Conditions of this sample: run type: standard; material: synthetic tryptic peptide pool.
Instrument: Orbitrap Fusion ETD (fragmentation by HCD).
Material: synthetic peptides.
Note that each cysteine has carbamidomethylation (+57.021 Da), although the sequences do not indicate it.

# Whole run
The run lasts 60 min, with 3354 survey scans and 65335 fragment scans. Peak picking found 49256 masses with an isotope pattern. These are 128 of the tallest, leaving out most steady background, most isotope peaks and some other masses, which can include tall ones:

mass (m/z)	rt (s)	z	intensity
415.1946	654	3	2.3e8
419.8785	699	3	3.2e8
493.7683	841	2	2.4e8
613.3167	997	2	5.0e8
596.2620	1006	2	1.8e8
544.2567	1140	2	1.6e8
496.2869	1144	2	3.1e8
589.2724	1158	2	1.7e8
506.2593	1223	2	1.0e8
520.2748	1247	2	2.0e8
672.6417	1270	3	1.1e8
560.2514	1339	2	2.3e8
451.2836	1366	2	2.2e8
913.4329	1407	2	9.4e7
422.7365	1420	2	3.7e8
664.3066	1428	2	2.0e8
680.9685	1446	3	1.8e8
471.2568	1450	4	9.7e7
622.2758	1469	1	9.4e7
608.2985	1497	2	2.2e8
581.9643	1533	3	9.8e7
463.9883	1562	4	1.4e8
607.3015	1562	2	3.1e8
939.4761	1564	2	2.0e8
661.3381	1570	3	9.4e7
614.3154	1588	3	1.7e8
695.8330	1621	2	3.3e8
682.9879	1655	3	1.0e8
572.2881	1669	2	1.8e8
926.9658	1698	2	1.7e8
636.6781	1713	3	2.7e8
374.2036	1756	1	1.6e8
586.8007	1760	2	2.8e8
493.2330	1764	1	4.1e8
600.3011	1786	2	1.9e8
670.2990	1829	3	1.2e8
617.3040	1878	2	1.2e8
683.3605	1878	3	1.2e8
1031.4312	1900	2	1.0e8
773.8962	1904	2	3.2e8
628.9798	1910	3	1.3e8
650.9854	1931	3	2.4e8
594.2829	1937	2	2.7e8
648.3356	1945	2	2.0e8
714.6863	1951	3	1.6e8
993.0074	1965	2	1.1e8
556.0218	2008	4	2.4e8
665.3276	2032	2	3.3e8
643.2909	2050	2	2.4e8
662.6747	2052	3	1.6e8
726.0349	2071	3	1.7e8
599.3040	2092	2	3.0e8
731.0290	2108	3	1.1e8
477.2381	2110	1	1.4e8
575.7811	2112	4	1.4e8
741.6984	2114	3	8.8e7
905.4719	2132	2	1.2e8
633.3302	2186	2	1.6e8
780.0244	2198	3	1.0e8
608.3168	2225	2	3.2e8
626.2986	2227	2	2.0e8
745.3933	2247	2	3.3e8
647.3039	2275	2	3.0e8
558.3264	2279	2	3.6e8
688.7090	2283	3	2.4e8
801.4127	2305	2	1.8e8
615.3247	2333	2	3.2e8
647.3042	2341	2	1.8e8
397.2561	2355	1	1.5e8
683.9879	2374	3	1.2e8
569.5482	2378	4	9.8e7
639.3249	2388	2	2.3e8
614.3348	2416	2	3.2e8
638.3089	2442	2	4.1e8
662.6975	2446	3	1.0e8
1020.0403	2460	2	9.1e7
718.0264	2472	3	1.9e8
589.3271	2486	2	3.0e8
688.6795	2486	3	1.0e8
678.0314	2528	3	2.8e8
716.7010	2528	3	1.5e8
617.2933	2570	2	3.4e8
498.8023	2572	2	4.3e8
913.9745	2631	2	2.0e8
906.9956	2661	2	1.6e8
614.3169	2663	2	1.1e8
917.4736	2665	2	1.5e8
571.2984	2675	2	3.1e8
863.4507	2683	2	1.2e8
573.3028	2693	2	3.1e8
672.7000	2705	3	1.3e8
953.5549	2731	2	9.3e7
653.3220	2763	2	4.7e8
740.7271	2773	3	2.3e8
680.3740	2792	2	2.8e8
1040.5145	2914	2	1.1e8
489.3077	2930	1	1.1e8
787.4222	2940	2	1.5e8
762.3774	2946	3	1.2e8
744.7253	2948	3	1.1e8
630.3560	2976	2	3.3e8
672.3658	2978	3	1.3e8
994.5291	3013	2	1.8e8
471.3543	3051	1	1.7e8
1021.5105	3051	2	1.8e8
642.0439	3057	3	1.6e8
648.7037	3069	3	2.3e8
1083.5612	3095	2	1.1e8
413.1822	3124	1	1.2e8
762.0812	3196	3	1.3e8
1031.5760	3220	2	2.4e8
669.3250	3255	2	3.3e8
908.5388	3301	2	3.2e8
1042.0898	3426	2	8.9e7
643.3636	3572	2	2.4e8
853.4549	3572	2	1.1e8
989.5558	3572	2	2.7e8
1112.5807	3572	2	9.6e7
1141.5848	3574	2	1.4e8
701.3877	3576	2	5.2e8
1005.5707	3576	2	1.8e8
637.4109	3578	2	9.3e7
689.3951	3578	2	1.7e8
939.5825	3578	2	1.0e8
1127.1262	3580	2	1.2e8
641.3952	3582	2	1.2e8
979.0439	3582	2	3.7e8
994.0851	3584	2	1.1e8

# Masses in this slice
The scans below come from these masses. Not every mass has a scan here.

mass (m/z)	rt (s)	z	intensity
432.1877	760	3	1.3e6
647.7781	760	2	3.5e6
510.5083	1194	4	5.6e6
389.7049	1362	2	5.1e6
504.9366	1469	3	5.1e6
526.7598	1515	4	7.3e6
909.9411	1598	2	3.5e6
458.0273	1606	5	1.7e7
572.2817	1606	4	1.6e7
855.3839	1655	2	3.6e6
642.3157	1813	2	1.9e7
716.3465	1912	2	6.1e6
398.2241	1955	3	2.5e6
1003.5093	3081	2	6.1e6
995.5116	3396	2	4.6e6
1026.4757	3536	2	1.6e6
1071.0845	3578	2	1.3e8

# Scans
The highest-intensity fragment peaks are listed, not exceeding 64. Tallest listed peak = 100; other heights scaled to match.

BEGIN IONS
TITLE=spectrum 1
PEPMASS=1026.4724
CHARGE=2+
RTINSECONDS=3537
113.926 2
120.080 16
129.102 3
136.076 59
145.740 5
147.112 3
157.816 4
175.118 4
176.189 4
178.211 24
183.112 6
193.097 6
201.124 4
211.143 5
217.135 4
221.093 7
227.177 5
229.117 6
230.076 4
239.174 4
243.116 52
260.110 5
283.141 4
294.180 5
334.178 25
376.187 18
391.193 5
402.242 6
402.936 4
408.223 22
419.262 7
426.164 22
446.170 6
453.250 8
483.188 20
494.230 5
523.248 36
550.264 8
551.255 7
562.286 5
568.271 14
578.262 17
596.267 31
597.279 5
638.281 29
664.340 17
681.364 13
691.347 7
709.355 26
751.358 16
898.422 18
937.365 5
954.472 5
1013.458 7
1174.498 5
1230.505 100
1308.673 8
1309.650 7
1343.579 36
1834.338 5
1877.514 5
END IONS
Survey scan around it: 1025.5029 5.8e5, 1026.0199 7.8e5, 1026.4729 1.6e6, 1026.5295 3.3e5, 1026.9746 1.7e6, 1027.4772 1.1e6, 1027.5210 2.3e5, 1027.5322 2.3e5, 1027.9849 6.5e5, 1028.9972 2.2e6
Best candidate: GYFDLIGCDFLIDDNFK (confidence 98%)
Peak assignments: 147.112 -> y(1), 294.180 -> y(2), 408.223 -> y(3), 523.248 -> y(4), 638.281 -> y(5), 751.358 -> y(6), 1343.579 -> y(11), 221.093 -> b(2), 483.188 -> b(4), 596.267 -> b(5), 709.355 -> b(6), 129.102 -> y(1)-18, 391.193 -> y(3)-17, 578.262 -> b(5)-18, 691.347 -> b(6)-18, 193.097 -> a(2), 568.271 -> a(5), 681.364 -> a(6), 201.124 -> internal DL-28, 227.177 -> internal LI, 229.117 -> internal DL, 230.076 -> internal DN, 376.187 -> internal FDL, 426.164 -> internal YFD, 446.170 -> internal IGCD, 120.080 -> imm. F, 136.076 -> imm. Y, 597.279 -> b(5) isotope

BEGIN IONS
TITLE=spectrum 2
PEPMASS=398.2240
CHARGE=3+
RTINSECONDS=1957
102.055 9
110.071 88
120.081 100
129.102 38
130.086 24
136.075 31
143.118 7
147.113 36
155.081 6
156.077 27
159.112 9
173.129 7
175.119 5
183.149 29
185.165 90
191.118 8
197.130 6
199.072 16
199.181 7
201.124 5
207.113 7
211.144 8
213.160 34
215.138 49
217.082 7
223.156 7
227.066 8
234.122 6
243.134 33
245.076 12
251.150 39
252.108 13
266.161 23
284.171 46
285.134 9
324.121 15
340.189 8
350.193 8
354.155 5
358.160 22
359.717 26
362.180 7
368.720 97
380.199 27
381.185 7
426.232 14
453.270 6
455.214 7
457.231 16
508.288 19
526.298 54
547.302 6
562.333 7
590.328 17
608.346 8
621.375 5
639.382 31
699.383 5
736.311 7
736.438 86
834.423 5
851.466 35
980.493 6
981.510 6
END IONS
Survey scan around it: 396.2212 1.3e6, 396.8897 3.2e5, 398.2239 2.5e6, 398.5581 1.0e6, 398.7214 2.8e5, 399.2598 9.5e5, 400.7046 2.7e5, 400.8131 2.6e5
Best candidate: VLEDPLELHK (confidence 99%)
Peak assignments: 147.113 -> y(1), 284.171 -> y(2), 526.298 -> y(4), 639.382 -> y(5), 736.438 -> y(6), 368.720 -> y(6)^2, 851.466 -> y(7), 426.232 -> y(7)^2, 980.493 -> y(8), 547.302 -> y(9)^2, 213.160 -> b(2), 457.231 -> b(4), 129.102 -> y(1)-18, 130.086 -> y(1)-17, 266.161 -> y(2)-18, 508.288 -> y(4)-18, 621.375 -> y(5)-18, 359.717 -> y(6)-18^2, 834.423 -> y(7)-17, 185.165 -> a(2), 183.149 -> internal PL-28, 211.144 -> internal PL, 215.138 -> internal LE-28, 217.082 -> internal ED-28, 223.156 -> internal LH-28, 227.066 -> internal ED-18, 243.134 -> internal LE, 245.076 -> internal ED, 251.150 -> internal LH, 340.189 -> internal PLE, 358.160 -> internal LED, 362.180 -> internal ELH-18, 380.199 -> internal ELH, 453.270 -> internal PLEL, 455.214 -> internal LEDP, 590.328 -> internal PLELH, 102.055 -> imm. E, 110.071 -> imm. H, 981.510 -> y(8) isotope

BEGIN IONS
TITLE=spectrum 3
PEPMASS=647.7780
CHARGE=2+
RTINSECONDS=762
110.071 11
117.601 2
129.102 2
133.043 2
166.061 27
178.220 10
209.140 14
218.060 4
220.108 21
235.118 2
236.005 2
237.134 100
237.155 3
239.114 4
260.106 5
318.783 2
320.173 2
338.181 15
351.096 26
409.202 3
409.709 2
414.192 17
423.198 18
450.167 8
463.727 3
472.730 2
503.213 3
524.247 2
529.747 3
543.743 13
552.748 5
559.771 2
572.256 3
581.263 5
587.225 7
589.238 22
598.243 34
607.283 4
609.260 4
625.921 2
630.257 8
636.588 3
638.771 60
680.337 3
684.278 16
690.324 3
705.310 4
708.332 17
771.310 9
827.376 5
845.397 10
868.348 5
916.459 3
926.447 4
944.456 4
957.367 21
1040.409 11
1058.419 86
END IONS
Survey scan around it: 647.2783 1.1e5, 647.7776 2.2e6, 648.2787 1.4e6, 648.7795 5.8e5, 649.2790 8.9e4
Best candidate: VHTGESPHVCGD (confidence 99%)
Peak assignments: 351.096 -> y(3), 450.167 -> y(4), 587.225 -> y(5), 684.278 -> y(6), 771.310 -> y(7), 957.367 -> y(9), 1058.419 -> y(10), 598.243 -> y(11)^2, 237.134 -> b(2), 338.181 -> b(3), 524.247 -> b(5), 708.332 -> b(7), 845.397 -> b(8), 423.198 -> b(8)^2, 944.456 -> b(9), 472.730 -> b(9)^2, 552.748 -> b(10)^2, 581.263 -> b(11)^2, 1040.409 -> y(10)-18, 589.238 -> y(11)-18^2, 320.173 -> b(3)-18, 690.324 -> b(7)-18, 827.376 -> b(8)-18, 414.192 -> b(8)-18^2, 926.447 -> b(9)-18, 463.727 -> b(9)-18^2, 543.743 -> b(10)-18^2, 572.256 -> b(11)-18^2, 209.140 -> a(2), 680.337 -> a(7), 916.459 -> a(9), 638.771 -> precursor-18^2, 218.060 -> internal CG, 235.118 -> internal PH, 239.114 -> internal HT, 260.106 -> internal VC, 110.071 -> imm. H, 133.043 -> imm. C(cam)

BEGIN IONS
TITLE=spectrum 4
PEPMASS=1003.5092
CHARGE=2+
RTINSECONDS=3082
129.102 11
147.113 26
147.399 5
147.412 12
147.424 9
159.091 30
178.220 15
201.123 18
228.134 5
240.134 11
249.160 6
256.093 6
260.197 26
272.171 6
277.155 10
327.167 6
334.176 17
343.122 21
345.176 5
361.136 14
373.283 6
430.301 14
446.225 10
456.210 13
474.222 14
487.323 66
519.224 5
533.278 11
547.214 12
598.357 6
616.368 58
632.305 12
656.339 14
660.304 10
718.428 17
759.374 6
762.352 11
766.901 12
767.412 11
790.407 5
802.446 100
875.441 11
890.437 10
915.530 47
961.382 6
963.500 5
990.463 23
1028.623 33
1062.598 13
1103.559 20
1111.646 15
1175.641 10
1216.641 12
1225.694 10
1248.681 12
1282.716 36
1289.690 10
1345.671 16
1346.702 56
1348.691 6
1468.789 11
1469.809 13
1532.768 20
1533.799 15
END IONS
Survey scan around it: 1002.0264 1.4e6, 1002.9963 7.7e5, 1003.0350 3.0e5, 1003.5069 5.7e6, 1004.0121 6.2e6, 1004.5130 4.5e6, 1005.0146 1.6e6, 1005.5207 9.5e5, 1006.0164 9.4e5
Best candidate: LSGSEWGNM(+15.99)LLWEGGLIK (confidence 99%)
Peak assignments: 147.113 -> y(1), 260.197 -> y(2), 373.283 -> y(3), 430.301 -> y(4), 487.323 -> y(5), 616.368 -> y(6), 802.446 -> y(7), 915.530 -> y(8), 1028.623 -> y(9), 1175.641 -> y(10), 1289.690 -> y(11), 1346.702 -> y(12), 1532.768 -> y(13), 766.901 -> y(13)^2, 201.123 -> b(2), 345.176 -> b(4), 474.222 -> b(5), 660.304 -> b(6), 129.102 -> y(1)-18, 598.357 -> y(6)-18, 1111.646 -> y(10)-64, 1225.694 -> y(11)-64, 1282.716 -> y(12)-64, 1468.789 -> y(13)-64, 240.134 -> b(3)-18, 327.167 -> b(4)-18, 456.210 -> b(5)-18, 961.382 -> b(9)-17, 446.225 -> a(5), 632.305 -> a(6), 228.134 -> internal GGL, 361.136 -> internal SGSE, 159.091 -> imm. W, 767.412 -> y(13)^2 isotope, 1469.809 -> y(13)-64 isotope

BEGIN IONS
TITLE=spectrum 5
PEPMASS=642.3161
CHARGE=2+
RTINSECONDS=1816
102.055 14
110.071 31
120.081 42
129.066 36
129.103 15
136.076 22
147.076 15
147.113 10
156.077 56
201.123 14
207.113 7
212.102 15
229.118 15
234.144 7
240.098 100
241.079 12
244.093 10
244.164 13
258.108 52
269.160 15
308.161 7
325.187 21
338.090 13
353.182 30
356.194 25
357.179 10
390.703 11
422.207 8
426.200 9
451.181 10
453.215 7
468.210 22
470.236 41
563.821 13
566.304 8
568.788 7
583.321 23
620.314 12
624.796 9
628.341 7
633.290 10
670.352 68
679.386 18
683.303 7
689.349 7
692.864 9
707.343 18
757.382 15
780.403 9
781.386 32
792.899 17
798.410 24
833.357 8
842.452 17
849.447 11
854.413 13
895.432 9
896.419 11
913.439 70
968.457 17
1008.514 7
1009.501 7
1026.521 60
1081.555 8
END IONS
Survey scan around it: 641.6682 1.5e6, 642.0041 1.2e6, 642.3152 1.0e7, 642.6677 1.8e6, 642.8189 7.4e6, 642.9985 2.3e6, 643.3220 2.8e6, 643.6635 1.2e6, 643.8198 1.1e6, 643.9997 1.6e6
Best candidate: EQLDQSLNSLH (confidence 99%)
Peak assignments: 156.077 -> y(1), 269.160 -> y(2), 356.194 -> y(3), 470.236 -> y(4), 583.321 -> y(5), 670.352 -> y(6), 798.410 -> y(7), 913.439 -> y(8), 1026.521 -> y(9), 258.108 -> b(2), 780.403 -> y(7)-18, 781.386 -> y(7)-17, 390.703 -> y(7)-18^2, 895.432 -> y(8)-18, 1008.514 -> y(9)-18, 1009.501 -> y(9)-17, 568.788 -> y(10)-18^2, 240.098 -> b(2)-18, 241.079 -> b(2)-17, 353.182 -> b(3)-18, 468.210 -> b(4)-18, 683.303 -> b(6)-18, 102.055 -> a(1), 201.123 -> internal SL, 229.118 -> internal LD, 244.093 -> internal DQ, 357.179 -> internal QLD, 110.071 -> imm. H

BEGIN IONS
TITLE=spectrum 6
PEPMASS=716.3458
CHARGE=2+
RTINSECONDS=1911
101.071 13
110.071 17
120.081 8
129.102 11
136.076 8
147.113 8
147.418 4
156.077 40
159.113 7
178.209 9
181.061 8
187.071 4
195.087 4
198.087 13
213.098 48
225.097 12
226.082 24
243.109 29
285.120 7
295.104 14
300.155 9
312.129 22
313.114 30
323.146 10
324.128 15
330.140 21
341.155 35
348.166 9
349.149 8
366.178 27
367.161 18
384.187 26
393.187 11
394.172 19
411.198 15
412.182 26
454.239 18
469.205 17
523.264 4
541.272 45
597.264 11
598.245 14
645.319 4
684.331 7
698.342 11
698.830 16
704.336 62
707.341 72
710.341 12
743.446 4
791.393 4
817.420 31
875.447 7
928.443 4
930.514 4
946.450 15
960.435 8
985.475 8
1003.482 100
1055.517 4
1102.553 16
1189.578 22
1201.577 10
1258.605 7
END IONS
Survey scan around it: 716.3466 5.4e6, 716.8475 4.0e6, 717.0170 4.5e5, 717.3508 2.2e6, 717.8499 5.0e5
Best candidate: QNSVGEIYSLQGH (confidence 99%)
Peak assignments: 156.077 -> y(1), 213.098 -> y(2), 341.155 -> y(3), 454.239 -> y(4), 541.272 -> y(5), 704.336 -> y(6), 817.420 -> y(7), 946.450 -> y(8), 1003.482 -> y(9), 1102.553 -> y(10), 1189.578 -> y(11), 243.109 -> b(2), 330.140 -> b(3), 195.087 -> y(2)-18, 323.146 -> y(3)-18, 324.128 -> y(3)-17, 523.264 -> y(5)-18, 928.443 -> y(8)-18, 985.475 -> y(9)-18, 225.097 -> b(2)-18, 226.082 -> b(2)-17, 312.129 -> b(3)-18, 313.114 -> b(3)-17, 411.198 -> b(4)-18, 412.182 -> b(4)-17, 469.205 -> b(5)-17, 597.264 -> b(6)-18, 598.245 -> b(6)-17, 710.341 -> b(7)-18, 960.435 -> b(9)-18, 1201.577 -> b(11)-18, 1258.605 -> b(12)-18, 101.071 -> a(1), 707.341 -> precursor-18^2, 187.071 -> internal GE, 300.155 -> internal GEI, 110.071 -> imm. H, 136.076 -> imm. Y

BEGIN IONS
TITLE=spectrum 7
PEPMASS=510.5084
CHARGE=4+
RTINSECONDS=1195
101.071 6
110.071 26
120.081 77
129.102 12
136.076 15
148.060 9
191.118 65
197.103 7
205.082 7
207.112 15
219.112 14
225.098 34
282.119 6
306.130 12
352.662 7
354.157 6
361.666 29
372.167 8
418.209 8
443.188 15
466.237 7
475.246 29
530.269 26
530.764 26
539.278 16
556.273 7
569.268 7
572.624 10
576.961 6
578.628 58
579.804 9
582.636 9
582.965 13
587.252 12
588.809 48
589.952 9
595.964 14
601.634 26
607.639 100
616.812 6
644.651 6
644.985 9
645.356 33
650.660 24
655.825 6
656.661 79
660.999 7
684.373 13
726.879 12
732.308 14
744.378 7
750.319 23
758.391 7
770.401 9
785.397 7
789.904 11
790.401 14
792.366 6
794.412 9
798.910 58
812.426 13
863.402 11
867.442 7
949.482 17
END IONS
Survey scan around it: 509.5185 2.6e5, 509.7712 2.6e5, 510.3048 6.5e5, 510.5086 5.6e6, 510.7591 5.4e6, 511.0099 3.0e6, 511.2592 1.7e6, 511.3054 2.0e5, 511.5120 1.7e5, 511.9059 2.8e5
Best candidate: AFSHGSYLVQHQKIHTGE (confidence 99%)
Peak assignments: 148.060 -> y(1), 205.082 -> y(2), 306.130 -> y(3), 556.273 -> y(5), 684.373 -> y(6), 812.426 -> y(7), 949.482 -> y(8), 475.246 -> y(8)^2, 539.278 -> y(9)^2, 588.809 -> y(10)^2, 645.356 -> y(11)^2, 726.879 -> y(12)^2, 770.401 -> y(13)^2, 607.639 -> y(16)^3, 656.661 -> y(17)^3, 219.112 -> b(2), 587.252 -> b(6), 750.319 -> b(7), 863.402 -> b(8), 798.910 -> b(14)^2, 867.442 -> b(15)^2, 578.628 -> b(15)^3, 794.412 -> y(7)-18, 466.237 -> y(8)-18^2, 530.269 -> y(9)-18^2, 530.764 -> y(9)-17^2, 579.804 -> y(10)-18^2, 732.308 -> b(7)-18, 789.904 -> b(14)-18^2, 790.401 -> b(14)-17^2, 191.118 -> a(2), 197.103 -> internal SH-28, 225.098 -> internal SH, 282.119 -> internal SHG, 354.157 -> internal FSH-18, 372.167 -> internal FSH, 101.071 -> imm. Q, 110.071 -> imm. H, 120.081 -> imm. F, 136.076 -> imm. Y

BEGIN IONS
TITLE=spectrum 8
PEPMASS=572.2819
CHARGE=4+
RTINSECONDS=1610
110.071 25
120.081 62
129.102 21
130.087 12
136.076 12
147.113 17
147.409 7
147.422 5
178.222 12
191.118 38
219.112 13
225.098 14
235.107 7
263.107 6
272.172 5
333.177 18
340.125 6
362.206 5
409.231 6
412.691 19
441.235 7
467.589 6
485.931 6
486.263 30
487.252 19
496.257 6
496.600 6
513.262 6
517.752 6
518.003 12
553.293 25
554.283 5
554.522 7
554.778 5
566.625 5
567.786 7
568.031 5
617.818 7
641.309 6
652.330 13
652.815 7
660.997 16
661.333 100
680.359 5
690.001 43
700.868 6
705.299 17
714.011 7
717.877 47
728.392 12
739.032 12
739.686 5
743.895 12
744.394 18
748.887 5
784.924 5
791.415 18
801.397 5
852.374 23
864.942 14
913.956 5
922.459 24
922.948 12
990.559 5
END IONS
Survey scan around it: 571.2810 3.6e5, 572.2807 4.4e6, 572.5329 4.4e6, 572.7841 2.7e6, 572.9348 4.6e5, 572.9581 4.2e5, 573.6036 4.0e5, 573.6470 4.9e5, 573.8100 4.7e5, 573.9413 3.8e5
Best candidate: AFSHDFFLSEHQRTHIGEK (confidence 99%)
Peak assignments: 147.113 -> y(1), 333.177 -> y(3), 553.293 -> y(9)^2, 617.818 -> y(10)^2, 661.333 -> y(11)^2, 717.877 -> y(12)^2, 791.415 -> y(13)^2, 864.942 -> y(14)^2, 922.459 -> y(15)^2, 660.997 -> y(16)^3, 690.001 -> y(17)^3, 517.752 -> y(17)^4, 739.032 -> y(18)^3, 554.522 -> y(18)^4, 219.112 -> b(2), 705.299 -> b(6), 852.374 -> b(7), 714.011 -> b(18)^3, 129.102 -> y(1)-18, 130.087 -> y(1)-17, 652.330 -> y(11)-18^2, 652.815 -> y(11)-17^2, 913.956 -> y(15)-17^2, 191.118 -> a(2), 567.786 -> precursor-18^4, 568.031 -> precursor-17^4, 225.098 -> internal SH, 235.107 -> internal FS, 263.107 -> internal DF, 340.125 -> internal SHD, 110.071 -> imm. H, 120.081 -> imm. F, 518.003 -> y(17)^4 isotope, 554.778 -> y(18)^4 isotope, 922.948 -> y(15)^2 isotope

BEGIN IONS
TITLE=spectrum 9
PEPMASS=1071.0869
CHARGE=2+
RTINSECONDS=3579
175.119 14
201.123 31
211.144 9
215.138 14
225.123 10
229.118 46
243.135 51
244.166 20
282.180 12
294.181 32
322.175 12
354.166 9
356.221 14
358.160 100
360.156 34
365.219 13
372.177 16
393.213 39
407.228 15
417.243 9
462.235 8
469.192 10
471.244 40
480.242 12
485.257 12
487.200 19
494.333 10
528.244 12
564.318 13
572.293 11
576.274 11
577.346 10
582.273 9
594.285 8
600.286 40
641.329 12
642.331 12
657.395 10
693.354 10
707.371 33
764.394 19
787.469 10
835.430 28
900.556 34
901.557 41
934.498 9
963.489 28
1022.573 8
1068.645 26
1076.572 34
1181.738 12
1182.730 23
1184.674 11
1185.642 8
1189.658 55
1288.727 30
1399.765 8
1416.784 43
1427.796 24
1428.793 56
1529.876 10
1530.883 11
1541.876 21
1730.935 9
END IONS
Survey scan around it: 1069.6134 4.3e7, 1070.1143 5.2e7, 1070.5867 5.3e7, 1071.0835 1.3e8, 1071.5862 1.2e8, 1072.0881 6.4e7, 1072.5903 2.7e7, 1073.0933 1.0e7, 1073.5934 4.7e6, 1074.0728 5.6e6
Best candidate: EPLASNIQVLLQAAEFLER (confidence 95%)
Peak assignments: 175.119 -> y(1), 417.243 -> y(3), 564.318 -> y(4), 693.354 -> y(5), 764.394 -> y(6), 835.430 -> y(7), 963.489 -> y(8), 1076.572 -> y(9), 1189.658 -> y(10), 1288.727 -> y(11), 1416.784 -> y(12), 1529.876 -> y(13), 1730.935 -> y(15), 1399.765 -> y(12)-17, 322.175 -> b(3)-18, 393.213 -> b(4)-18, 480.242 -> b(5)-18, 594.285 -> b(6)-18, 707.371 -> b(7)-18, 934.498 -> b(9)-18, 282.180 -> internal PLA, 1530.883 -> y(13) isotope

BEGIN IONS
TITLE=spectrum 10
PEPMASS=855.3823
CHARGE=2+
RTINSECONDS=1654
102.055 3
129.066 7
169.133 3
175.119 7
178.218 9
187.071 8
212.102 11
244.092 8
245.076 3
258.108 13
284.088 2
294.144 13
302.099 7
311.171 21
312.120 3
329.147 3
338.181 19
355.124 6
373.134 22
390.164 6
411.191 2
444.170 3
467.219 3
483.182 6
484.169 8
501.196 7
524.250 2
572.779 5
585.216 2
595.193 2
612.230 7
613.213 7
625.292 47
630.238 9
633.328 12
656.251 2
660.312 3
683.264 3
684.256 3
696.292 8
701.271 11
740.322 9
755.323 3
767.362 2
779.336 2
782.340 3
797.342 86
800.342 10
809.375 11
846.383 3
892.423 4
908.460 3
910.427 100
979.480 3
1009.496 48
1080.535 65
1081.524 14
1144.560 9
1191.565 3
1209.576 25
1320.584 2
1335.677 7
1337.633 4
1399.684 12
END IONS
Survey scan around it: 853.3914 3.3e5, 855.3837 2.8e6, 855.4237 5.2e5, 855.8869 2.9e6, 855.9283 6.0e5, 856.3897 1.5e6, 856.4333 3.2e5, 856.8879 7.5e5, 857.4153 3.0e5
Best candidate: QEDQEAVLGDGTEYR (confidence 99%)
Peak assignments: 175.119 -> y(1), 338.181 -> y(2), 467.219 -> y(3), 625.292 -> y(5), 740.322 -> y(6), 797.342 -> y(7), 910.427 -> y(8), 1009.496 -> y(9), 1080.535 -> y(10), 1209.576 -> y(11), 1337.633 -> y(12), 258.108 -> b(2), 373.134 -> b(3), 501.196 -> b(4), 630.238 -> b(5), 701.271 -> b(6), 800.342 -> b(7), 779.336 -> y(7)-18, 390.164 -> y(7)-18^2, 892.423 -> y(8)-18, 1191.565 -> y(11)-18, 660.312 -> y(12)-18^2, 355.124 -> b(3)-18, 483.182 -> b(4)-18, 484.169 -> b(4)-17, 612.230 -> b(5)-18, 613.213 -> b(5)-17, 683.264 -> b(6)-18, 684.256 -> b(6)-17, 782.340 -> b(7)-18, 846.383 -> precursor-18^2, 244.092 -> internal DQ, 245.076 -> internal ED, 329.147 -> internal QEA, 444.170 -> internal DQEA, 102.055 -> imm. E, 1081.524 -> y(10) isotope

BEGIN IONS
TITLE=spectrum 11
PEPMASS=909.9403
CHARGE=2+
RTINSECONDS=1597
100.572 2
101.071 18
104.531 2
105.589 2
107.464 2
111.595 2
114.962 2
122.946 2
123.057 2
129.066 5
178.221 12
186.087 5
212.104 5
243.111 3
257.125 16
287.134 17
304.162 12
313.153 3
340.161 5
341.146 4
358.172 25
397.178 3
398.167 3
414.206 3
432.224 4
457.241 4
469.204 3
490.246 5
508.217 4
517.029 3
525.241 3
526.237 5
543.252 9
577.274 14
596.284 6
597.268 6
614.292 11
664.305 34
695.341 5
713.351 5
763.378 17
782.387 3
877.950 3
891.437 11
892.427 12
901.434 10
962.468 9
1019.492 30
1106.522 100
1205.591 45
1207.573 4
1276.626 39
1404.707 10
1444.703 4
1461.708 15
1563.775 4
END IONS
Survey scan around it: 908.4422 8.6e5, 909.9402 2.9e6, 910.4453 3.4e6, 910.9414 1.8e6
Best candidate: AGQTGQAVSGAQVSSWRE (confidence 99%)
Peak assignments: 304.162 -> y(2), 490.246 -> y(3), 577.274 -> y(4), 664.305 -> y(5), 763.378 -> y(6), 891.437 -> y(7), 962.468 -> y(8), 1019.492 -> y(9), 1106.522 -> y(10), 1205.591 -> y(11), 1276.626 -> y(12), 1461.708 -> y(14), 129.066 -> b(2), 257.125 -> b(3), 358.172 -> b(4), 543.252 -> b(6), 614.292 -> b(7), 713.351 -> b(8), 287.134 -> y(2)-17, 340.161 -> b(4)-18, 341.146 -> b(4)-17, 397.178 -> b(5)-18, 398.167 -> b(5)-17, 525.241 -> b(6)-18, 596.284 -> b(7)-18, 597.268 -> b(7)-17, 695.341 -> b(8)-18, 782.387 -> b(9)-18, 101.071 -> a(2), 901.434 -> precursor-17^2, 186.087 -> internal GQ, 892.427 -> y(7) isotope

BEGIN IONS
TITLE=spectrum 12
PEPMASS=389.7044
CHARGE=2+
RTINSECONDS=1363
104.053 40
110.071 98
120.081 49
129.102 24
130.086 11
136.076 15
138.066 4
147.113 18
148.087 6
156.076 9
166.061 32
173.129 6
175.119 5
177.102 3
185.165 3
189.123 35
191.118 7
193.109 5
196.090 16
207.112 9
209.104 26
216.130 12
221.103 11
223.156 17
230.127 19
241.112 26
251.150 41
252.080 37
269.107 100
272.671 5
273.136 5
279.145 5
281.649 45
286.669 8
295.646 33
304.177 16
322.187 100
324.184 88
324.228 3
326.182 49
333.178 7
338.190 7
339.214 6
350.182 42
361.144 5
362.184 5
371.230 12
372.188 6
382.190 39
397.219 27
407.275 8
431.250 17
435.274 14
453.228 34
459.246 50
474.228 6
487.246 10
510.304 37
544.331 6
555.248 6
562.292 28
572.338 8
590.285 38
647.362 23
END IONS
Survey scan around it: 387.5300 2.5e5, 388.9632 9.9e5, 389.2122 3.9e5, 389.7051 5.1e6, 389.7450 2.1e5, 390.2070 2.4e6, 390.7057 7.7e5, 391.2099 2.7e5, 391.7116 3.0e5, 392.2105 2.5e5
Best candidate: MHLAHLG (confidence 99%)
Peak assignments: 189.123 -> y(2), 326.182 -> y(3), 397.219 -> y(4), 510.304 -> y(5), 647.362 -> y(6), 324.184 -> y(6)^2, 269.107 -> b(2), 382.190 -> b(3), 453.228 -> b(4), 590.285 -> b(5), 295.646 -> b(5)^2, 241.112 -> a(2), 562.292 -> a(5), 209.104 -> internal AH, 223.156 -> internal HL-28, 251.150 -> internal HL, 322.187 -> internal HLA, 435.274 -> internal LAHL, 459.246 -> internal HLAH, 104.053 -> imm. M, 110.071 -> imm. H

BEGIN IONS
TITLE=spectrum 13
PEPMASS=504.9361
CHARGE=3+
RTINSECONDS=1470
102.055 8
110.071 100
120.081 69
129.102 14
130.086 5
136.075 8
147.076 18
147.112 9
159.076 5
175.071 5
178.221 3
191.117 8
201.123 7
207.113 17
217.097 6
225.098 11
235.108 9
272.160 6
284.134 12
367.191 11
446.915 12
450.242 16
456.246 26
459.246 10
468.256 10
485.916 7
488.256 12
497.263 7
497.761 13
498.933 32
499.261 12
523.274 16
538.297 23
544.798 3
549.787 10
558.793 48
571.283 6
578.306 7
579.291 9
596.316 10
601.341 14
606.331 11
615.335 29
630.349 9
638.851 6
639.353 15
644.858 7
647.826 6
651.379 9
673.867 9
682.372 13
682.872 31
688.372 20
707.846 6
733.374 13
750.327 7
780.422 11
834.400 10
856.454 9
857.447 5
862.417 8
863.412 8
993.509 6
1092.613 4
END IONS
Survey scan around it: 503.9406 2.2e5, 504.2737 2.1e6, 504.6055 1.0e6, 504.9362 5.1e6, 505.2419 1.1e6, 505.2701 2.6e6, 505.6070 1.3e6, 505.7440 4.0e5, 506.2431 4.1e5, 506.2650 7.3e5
Best candidate: HSSLLIEHQALHAG (confidence 99%)
Peak assignments: 147.076 -> y(2), 284.134 -> y(3), 468.256 -> y(5), 596.316 -> y(6), 733.374 -> y(7), 367.191 -> y(7)^2, 862.417 -> y(8), 488.256 -> y(9)^2, 544.798 -> y(10)^2, 601.341 -> y(11)^2, 644.858 -> y(12)^2, 688.372 -> y(13)^2, 225.098 -> b(2), 538.297 -> b(5), 651.379 -> b(6), 780.422 -> b(7), 459.246 -> b(8)^2, 523.274 -> b(9)^2, 558.793 -> b(10)^2, 615.335 -> b(11)^2, 579.291 -> y(6)-17, 450.242 -> b(8)-18^2, 549.787 -> b(10)-18^2, 606.331 -> b(11)-18^2, 498.933 -> precursor-18^3, 499.261 -> precursor-17^3, 175.071 -> internal SS, 201.123 -> internal SL, 102.055 -> imm. E, 110.071 -> imm. H, 863.412 -> y(8) isotope

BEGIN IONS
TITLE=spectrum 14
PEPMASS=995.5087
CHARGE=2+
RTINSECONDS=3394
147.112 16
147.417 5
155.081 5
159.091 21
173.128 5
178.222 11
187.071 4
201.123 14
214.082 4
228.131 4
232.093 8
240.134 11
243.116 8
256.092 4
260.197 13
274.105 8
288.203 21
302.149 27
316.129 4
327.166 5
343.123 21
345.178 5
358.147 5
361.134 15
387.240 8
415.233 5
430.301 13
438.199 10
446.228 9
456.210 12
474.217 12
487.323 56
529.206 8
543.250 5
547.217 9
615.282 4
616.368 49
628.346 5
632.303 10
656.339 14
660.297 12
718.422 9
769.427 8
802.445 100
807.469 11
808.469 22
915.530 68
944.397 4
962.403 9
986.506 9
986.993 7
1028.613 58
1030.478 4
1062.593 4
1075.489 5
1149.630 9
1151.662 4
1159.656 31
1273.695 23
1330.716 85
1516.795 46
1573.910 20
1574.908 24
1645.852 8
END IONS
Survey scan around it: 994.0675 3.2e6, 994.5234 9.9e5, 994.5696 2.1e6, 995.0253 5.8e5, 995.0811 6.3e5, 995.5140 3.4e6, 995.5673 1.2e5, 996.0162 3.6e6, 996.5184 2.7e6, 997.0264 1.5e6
Relative to scan 4, this peptide measures about 16.00 Da lighter. Shared peaks include scan 4's y(1), y(2), y(4), y(5), y(6), y(7), y(8) and y(9). Moved by the same mass: that scan's y(10) to 1159.656, y(11) to 1273.695, y(12) to 1330.716, y(13) to 1516.795.
Best candidate: LSGSEWGNMLLWEGGLIK (confidence 99%)
Peak assignments: 147.112 -> y(1), 260.197 -> y(2), 430.301 -> y(4), 487.323 -> y(5), 616.368 -> y(6), 802.445 -> y(7), 915.530 -> y(8), 1028.613 -> y(9), 1159.656 -> y(10), 1273.695 -> y(11), 1330.716 -> y(12), 1516.795 -> y(13), 1645.852 -> y(14), 201.123 -> b(2), 345.178 -> b(4), 474.217 -> b(5), 660.297 -> b(6), 962.403 -> b(9), 1075.489 -> b(10), 628.346 -> y(11)-18^2, 240.134 -> b(3)-18, 327.166 -> b(4)-18, 456.210 -> b(5)-18, 944.397 -> b(9)-18, 173.128 -> a(2), 446.228 -> a(5), 632.303 -> a(6), 986.506 -> precursor-18^2, 986.993 -> precursor-17^2, 187.071 -> internal EG, 214.082 -> internal SGS-18, 228.131 -> internal GGL, 232.093 -> internal SGS, 256.092 -> internal GSE-18, 274.105 -> internal GSE, 316.129 -> internal EW, 358.147 -> internal WGN, 361.134 -> internal SGSE, 159.091 -> imm. W

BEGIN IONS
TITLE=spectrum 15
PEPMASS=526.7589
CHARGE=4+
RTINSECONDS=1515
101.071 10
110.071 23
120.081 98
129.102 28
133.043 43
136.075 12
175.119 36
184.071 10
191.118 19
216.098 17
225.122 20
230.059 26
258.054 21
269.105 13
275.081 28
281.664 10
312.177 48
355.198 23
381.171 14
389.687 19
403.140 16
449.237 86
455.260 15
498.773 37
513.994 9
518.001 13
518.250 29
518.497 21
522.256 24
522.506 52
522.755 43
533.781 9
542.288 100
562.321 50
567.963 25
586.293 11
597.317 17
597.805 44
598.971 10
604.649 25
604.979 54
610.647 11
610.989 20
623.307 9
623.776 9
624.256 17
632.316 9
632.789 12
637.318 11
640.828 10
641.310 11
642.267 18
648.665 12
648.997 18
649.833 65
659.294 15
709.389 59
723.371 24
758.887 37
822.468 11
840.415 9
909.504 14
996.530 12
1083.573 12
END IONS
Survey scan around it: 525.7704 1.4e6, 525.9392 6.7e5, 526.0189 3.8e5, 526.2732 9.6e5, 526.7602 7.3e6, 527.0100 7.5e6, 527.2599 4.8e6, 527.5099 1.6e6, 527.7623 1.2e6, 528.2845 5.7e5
Best candidate: NQCGKAFSQSSSLFLHHR (confidence 95%)
Peak assignments: 175.119 -> y(1), 312.177 -> y(2), 449.237 -> y(3), 225.122 -> y(3)^2, 562.321 -> y(4), 281.664 -> y(4)^2, 709.389 -> y(5), 355.198 -> y(5)^2, 822.468 -> y(6), 909.504 -> y(7), 455.260 -> y(7)^2, 996.530 -> y(8), 498.773 -> y(8)^2, 1083.573 -> y(9), 542.288 -> y(9)^2, 649.833 -> y(11)^2, 723.371 -> y(12)^2, 758.887 -> y(13)^2, 567.963 -> y(15)^3, 403.140 -> b(3), 659.294 -> b(6), 533.781 -> y(9)-17^2, 597.317 -> y(10)-18^2, 597.805 -> y(10)-17^2, 640.828 -> y(11)-18^2, 642.267 -> b(6)-17, 522.256 -> precursor-18^4, 522.506 -> precursor-17^4, 216.098 -> internal SQ, 101.071 -> imm. Q, 110.071 -> imm. H, 120.081 -> imm. F, 133.043 -> imm. C(cam), 522.755 -> precursor-17^4 isotope

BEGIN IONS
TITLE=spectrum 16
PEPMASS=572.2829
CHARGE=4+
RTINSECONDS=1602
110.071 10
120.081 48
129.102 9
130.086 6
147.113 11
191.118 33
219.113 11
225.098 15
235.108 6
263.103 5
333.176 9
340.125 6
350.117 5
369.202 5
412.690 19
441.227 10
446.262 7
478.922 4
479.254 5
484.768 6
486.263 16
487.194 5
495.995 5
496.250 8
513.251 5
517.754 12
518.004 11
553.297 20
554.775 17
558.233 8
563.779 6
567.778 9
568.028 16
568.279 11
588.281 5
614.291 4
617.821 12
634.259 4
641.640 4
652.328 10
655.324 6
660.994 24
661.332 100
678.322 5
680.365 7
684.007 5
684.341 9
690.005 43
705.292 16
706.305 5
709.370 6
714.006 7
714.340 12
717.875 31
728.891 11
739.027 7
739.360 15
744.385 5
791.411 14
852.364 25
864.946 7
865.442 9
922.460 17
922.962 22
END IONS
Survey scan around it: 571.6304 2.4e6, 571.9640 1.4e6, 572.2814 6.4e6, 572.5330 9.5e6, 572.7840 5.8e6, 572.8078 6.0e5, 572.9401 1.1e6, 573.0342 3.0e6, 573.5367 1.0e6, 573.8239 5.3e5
Same precursor as scan 8 and at about the same time. Recurring here: scan 8's y(12)^2, y(13)^2, y(14)^2, y(15)^2, y(16)^3, y(17)^3, y(17)^4 and y(18)^3.
Best candidate: AFSHDFFLSEHQRTHIGEK (confidence 99%)
Peak assignments: 147.113 -> y(1), 333.176 -> y(3), 446.262 -> y(4), 484.768 -> y(8)^2, 553.297 -> y(9)^2, 369.202 -> y(9)^3, 617.821 -> y(10)^2, 661.332 -> y(11)^2, 441.227 -> y(11)^3, 717.875 -> y(12)^2, 478.922 -> y(12)^3, 791.411 -> y(13)^2, 864.946 -> y(14)^2, 922.460 -> y(15)^2, 660.994 -> y(16)^3, 495.995 -> y(16)^4, 690.005 -> y(17)^3, 517.754 -> y(17)^4, 739.027 -> y(18)^3, 219.113 -> b(2), 558.233 -> b(5), 705.292 -> b(6), 852.364 -> b(7), 614.291 -> b(15)^3, 714.006 -> b(18)^3, 129.102 -> y(1)-18, 130.086 -> y(1)-17, 652.328 -> y(11)-18^2, 709.370 -> y(12)-17^2, 191.118 -> a(2), 567.778 -> precursor-18^4, 568.028 -> precursor-17^4, 225.098 -> internal SH, 235.108 -> internal FS, 263.103 -> internal DF, 340.125 -> internal SHD, 487.194 -> internal FSHD, 110.071 -> imm. H, 120.081 -> imm. F, 479.254 -> y(12)^3 isotope, 496.250 -> y(16)^4 isotope, 518.004 -> y(17)^4 isotope, 568.279 -> precursor-17^4 isotope, 706.305 -> b(6) isotope, 714.340 -> b(18)^3 isotope, 739.360 -> y(18)^3 isotope, 865.442 -> y(14)^2 isotope, 922.962 -> y(15)^2 isotope

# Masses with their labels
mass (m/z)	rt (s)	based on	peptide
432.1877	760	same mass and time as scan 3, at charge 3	VHTGESPHVCGD
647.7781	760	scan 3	VHTGESPHVCGD
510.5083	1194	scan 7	AFSHGSYLVQHQKIHTGE
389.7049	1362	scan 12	MHLAHLG
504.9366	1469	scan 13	HSSLLIEHQALHAG
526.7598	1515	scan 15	NQCGKAFSQSSSLFLHHR
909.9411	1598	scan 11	AGQTGQAVSGAQVSSWRE
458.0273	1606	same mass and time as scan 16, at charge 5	AFSHDFFLSEHQRTHIGEK
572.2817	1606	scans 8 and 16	AFSHDFFLSEHQRTHIGEK
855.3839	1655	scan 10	QEDQEAVLGDGTEYR
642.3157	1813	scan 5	EQLDQSLNSLH
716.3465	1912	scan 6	QNSVGEIYSLQGH
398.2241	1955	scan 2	VLEDPLELHK
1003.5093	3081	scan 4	LSGSEWGNM(+15.99)LLWEGGLIK
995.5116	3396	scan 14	LSGSEWGNMLLWEGGLIK
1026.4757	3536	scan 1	GYFDLIGCDFLIDDNFK
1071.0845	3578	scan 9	EPLASNIQVLLQAAEFLER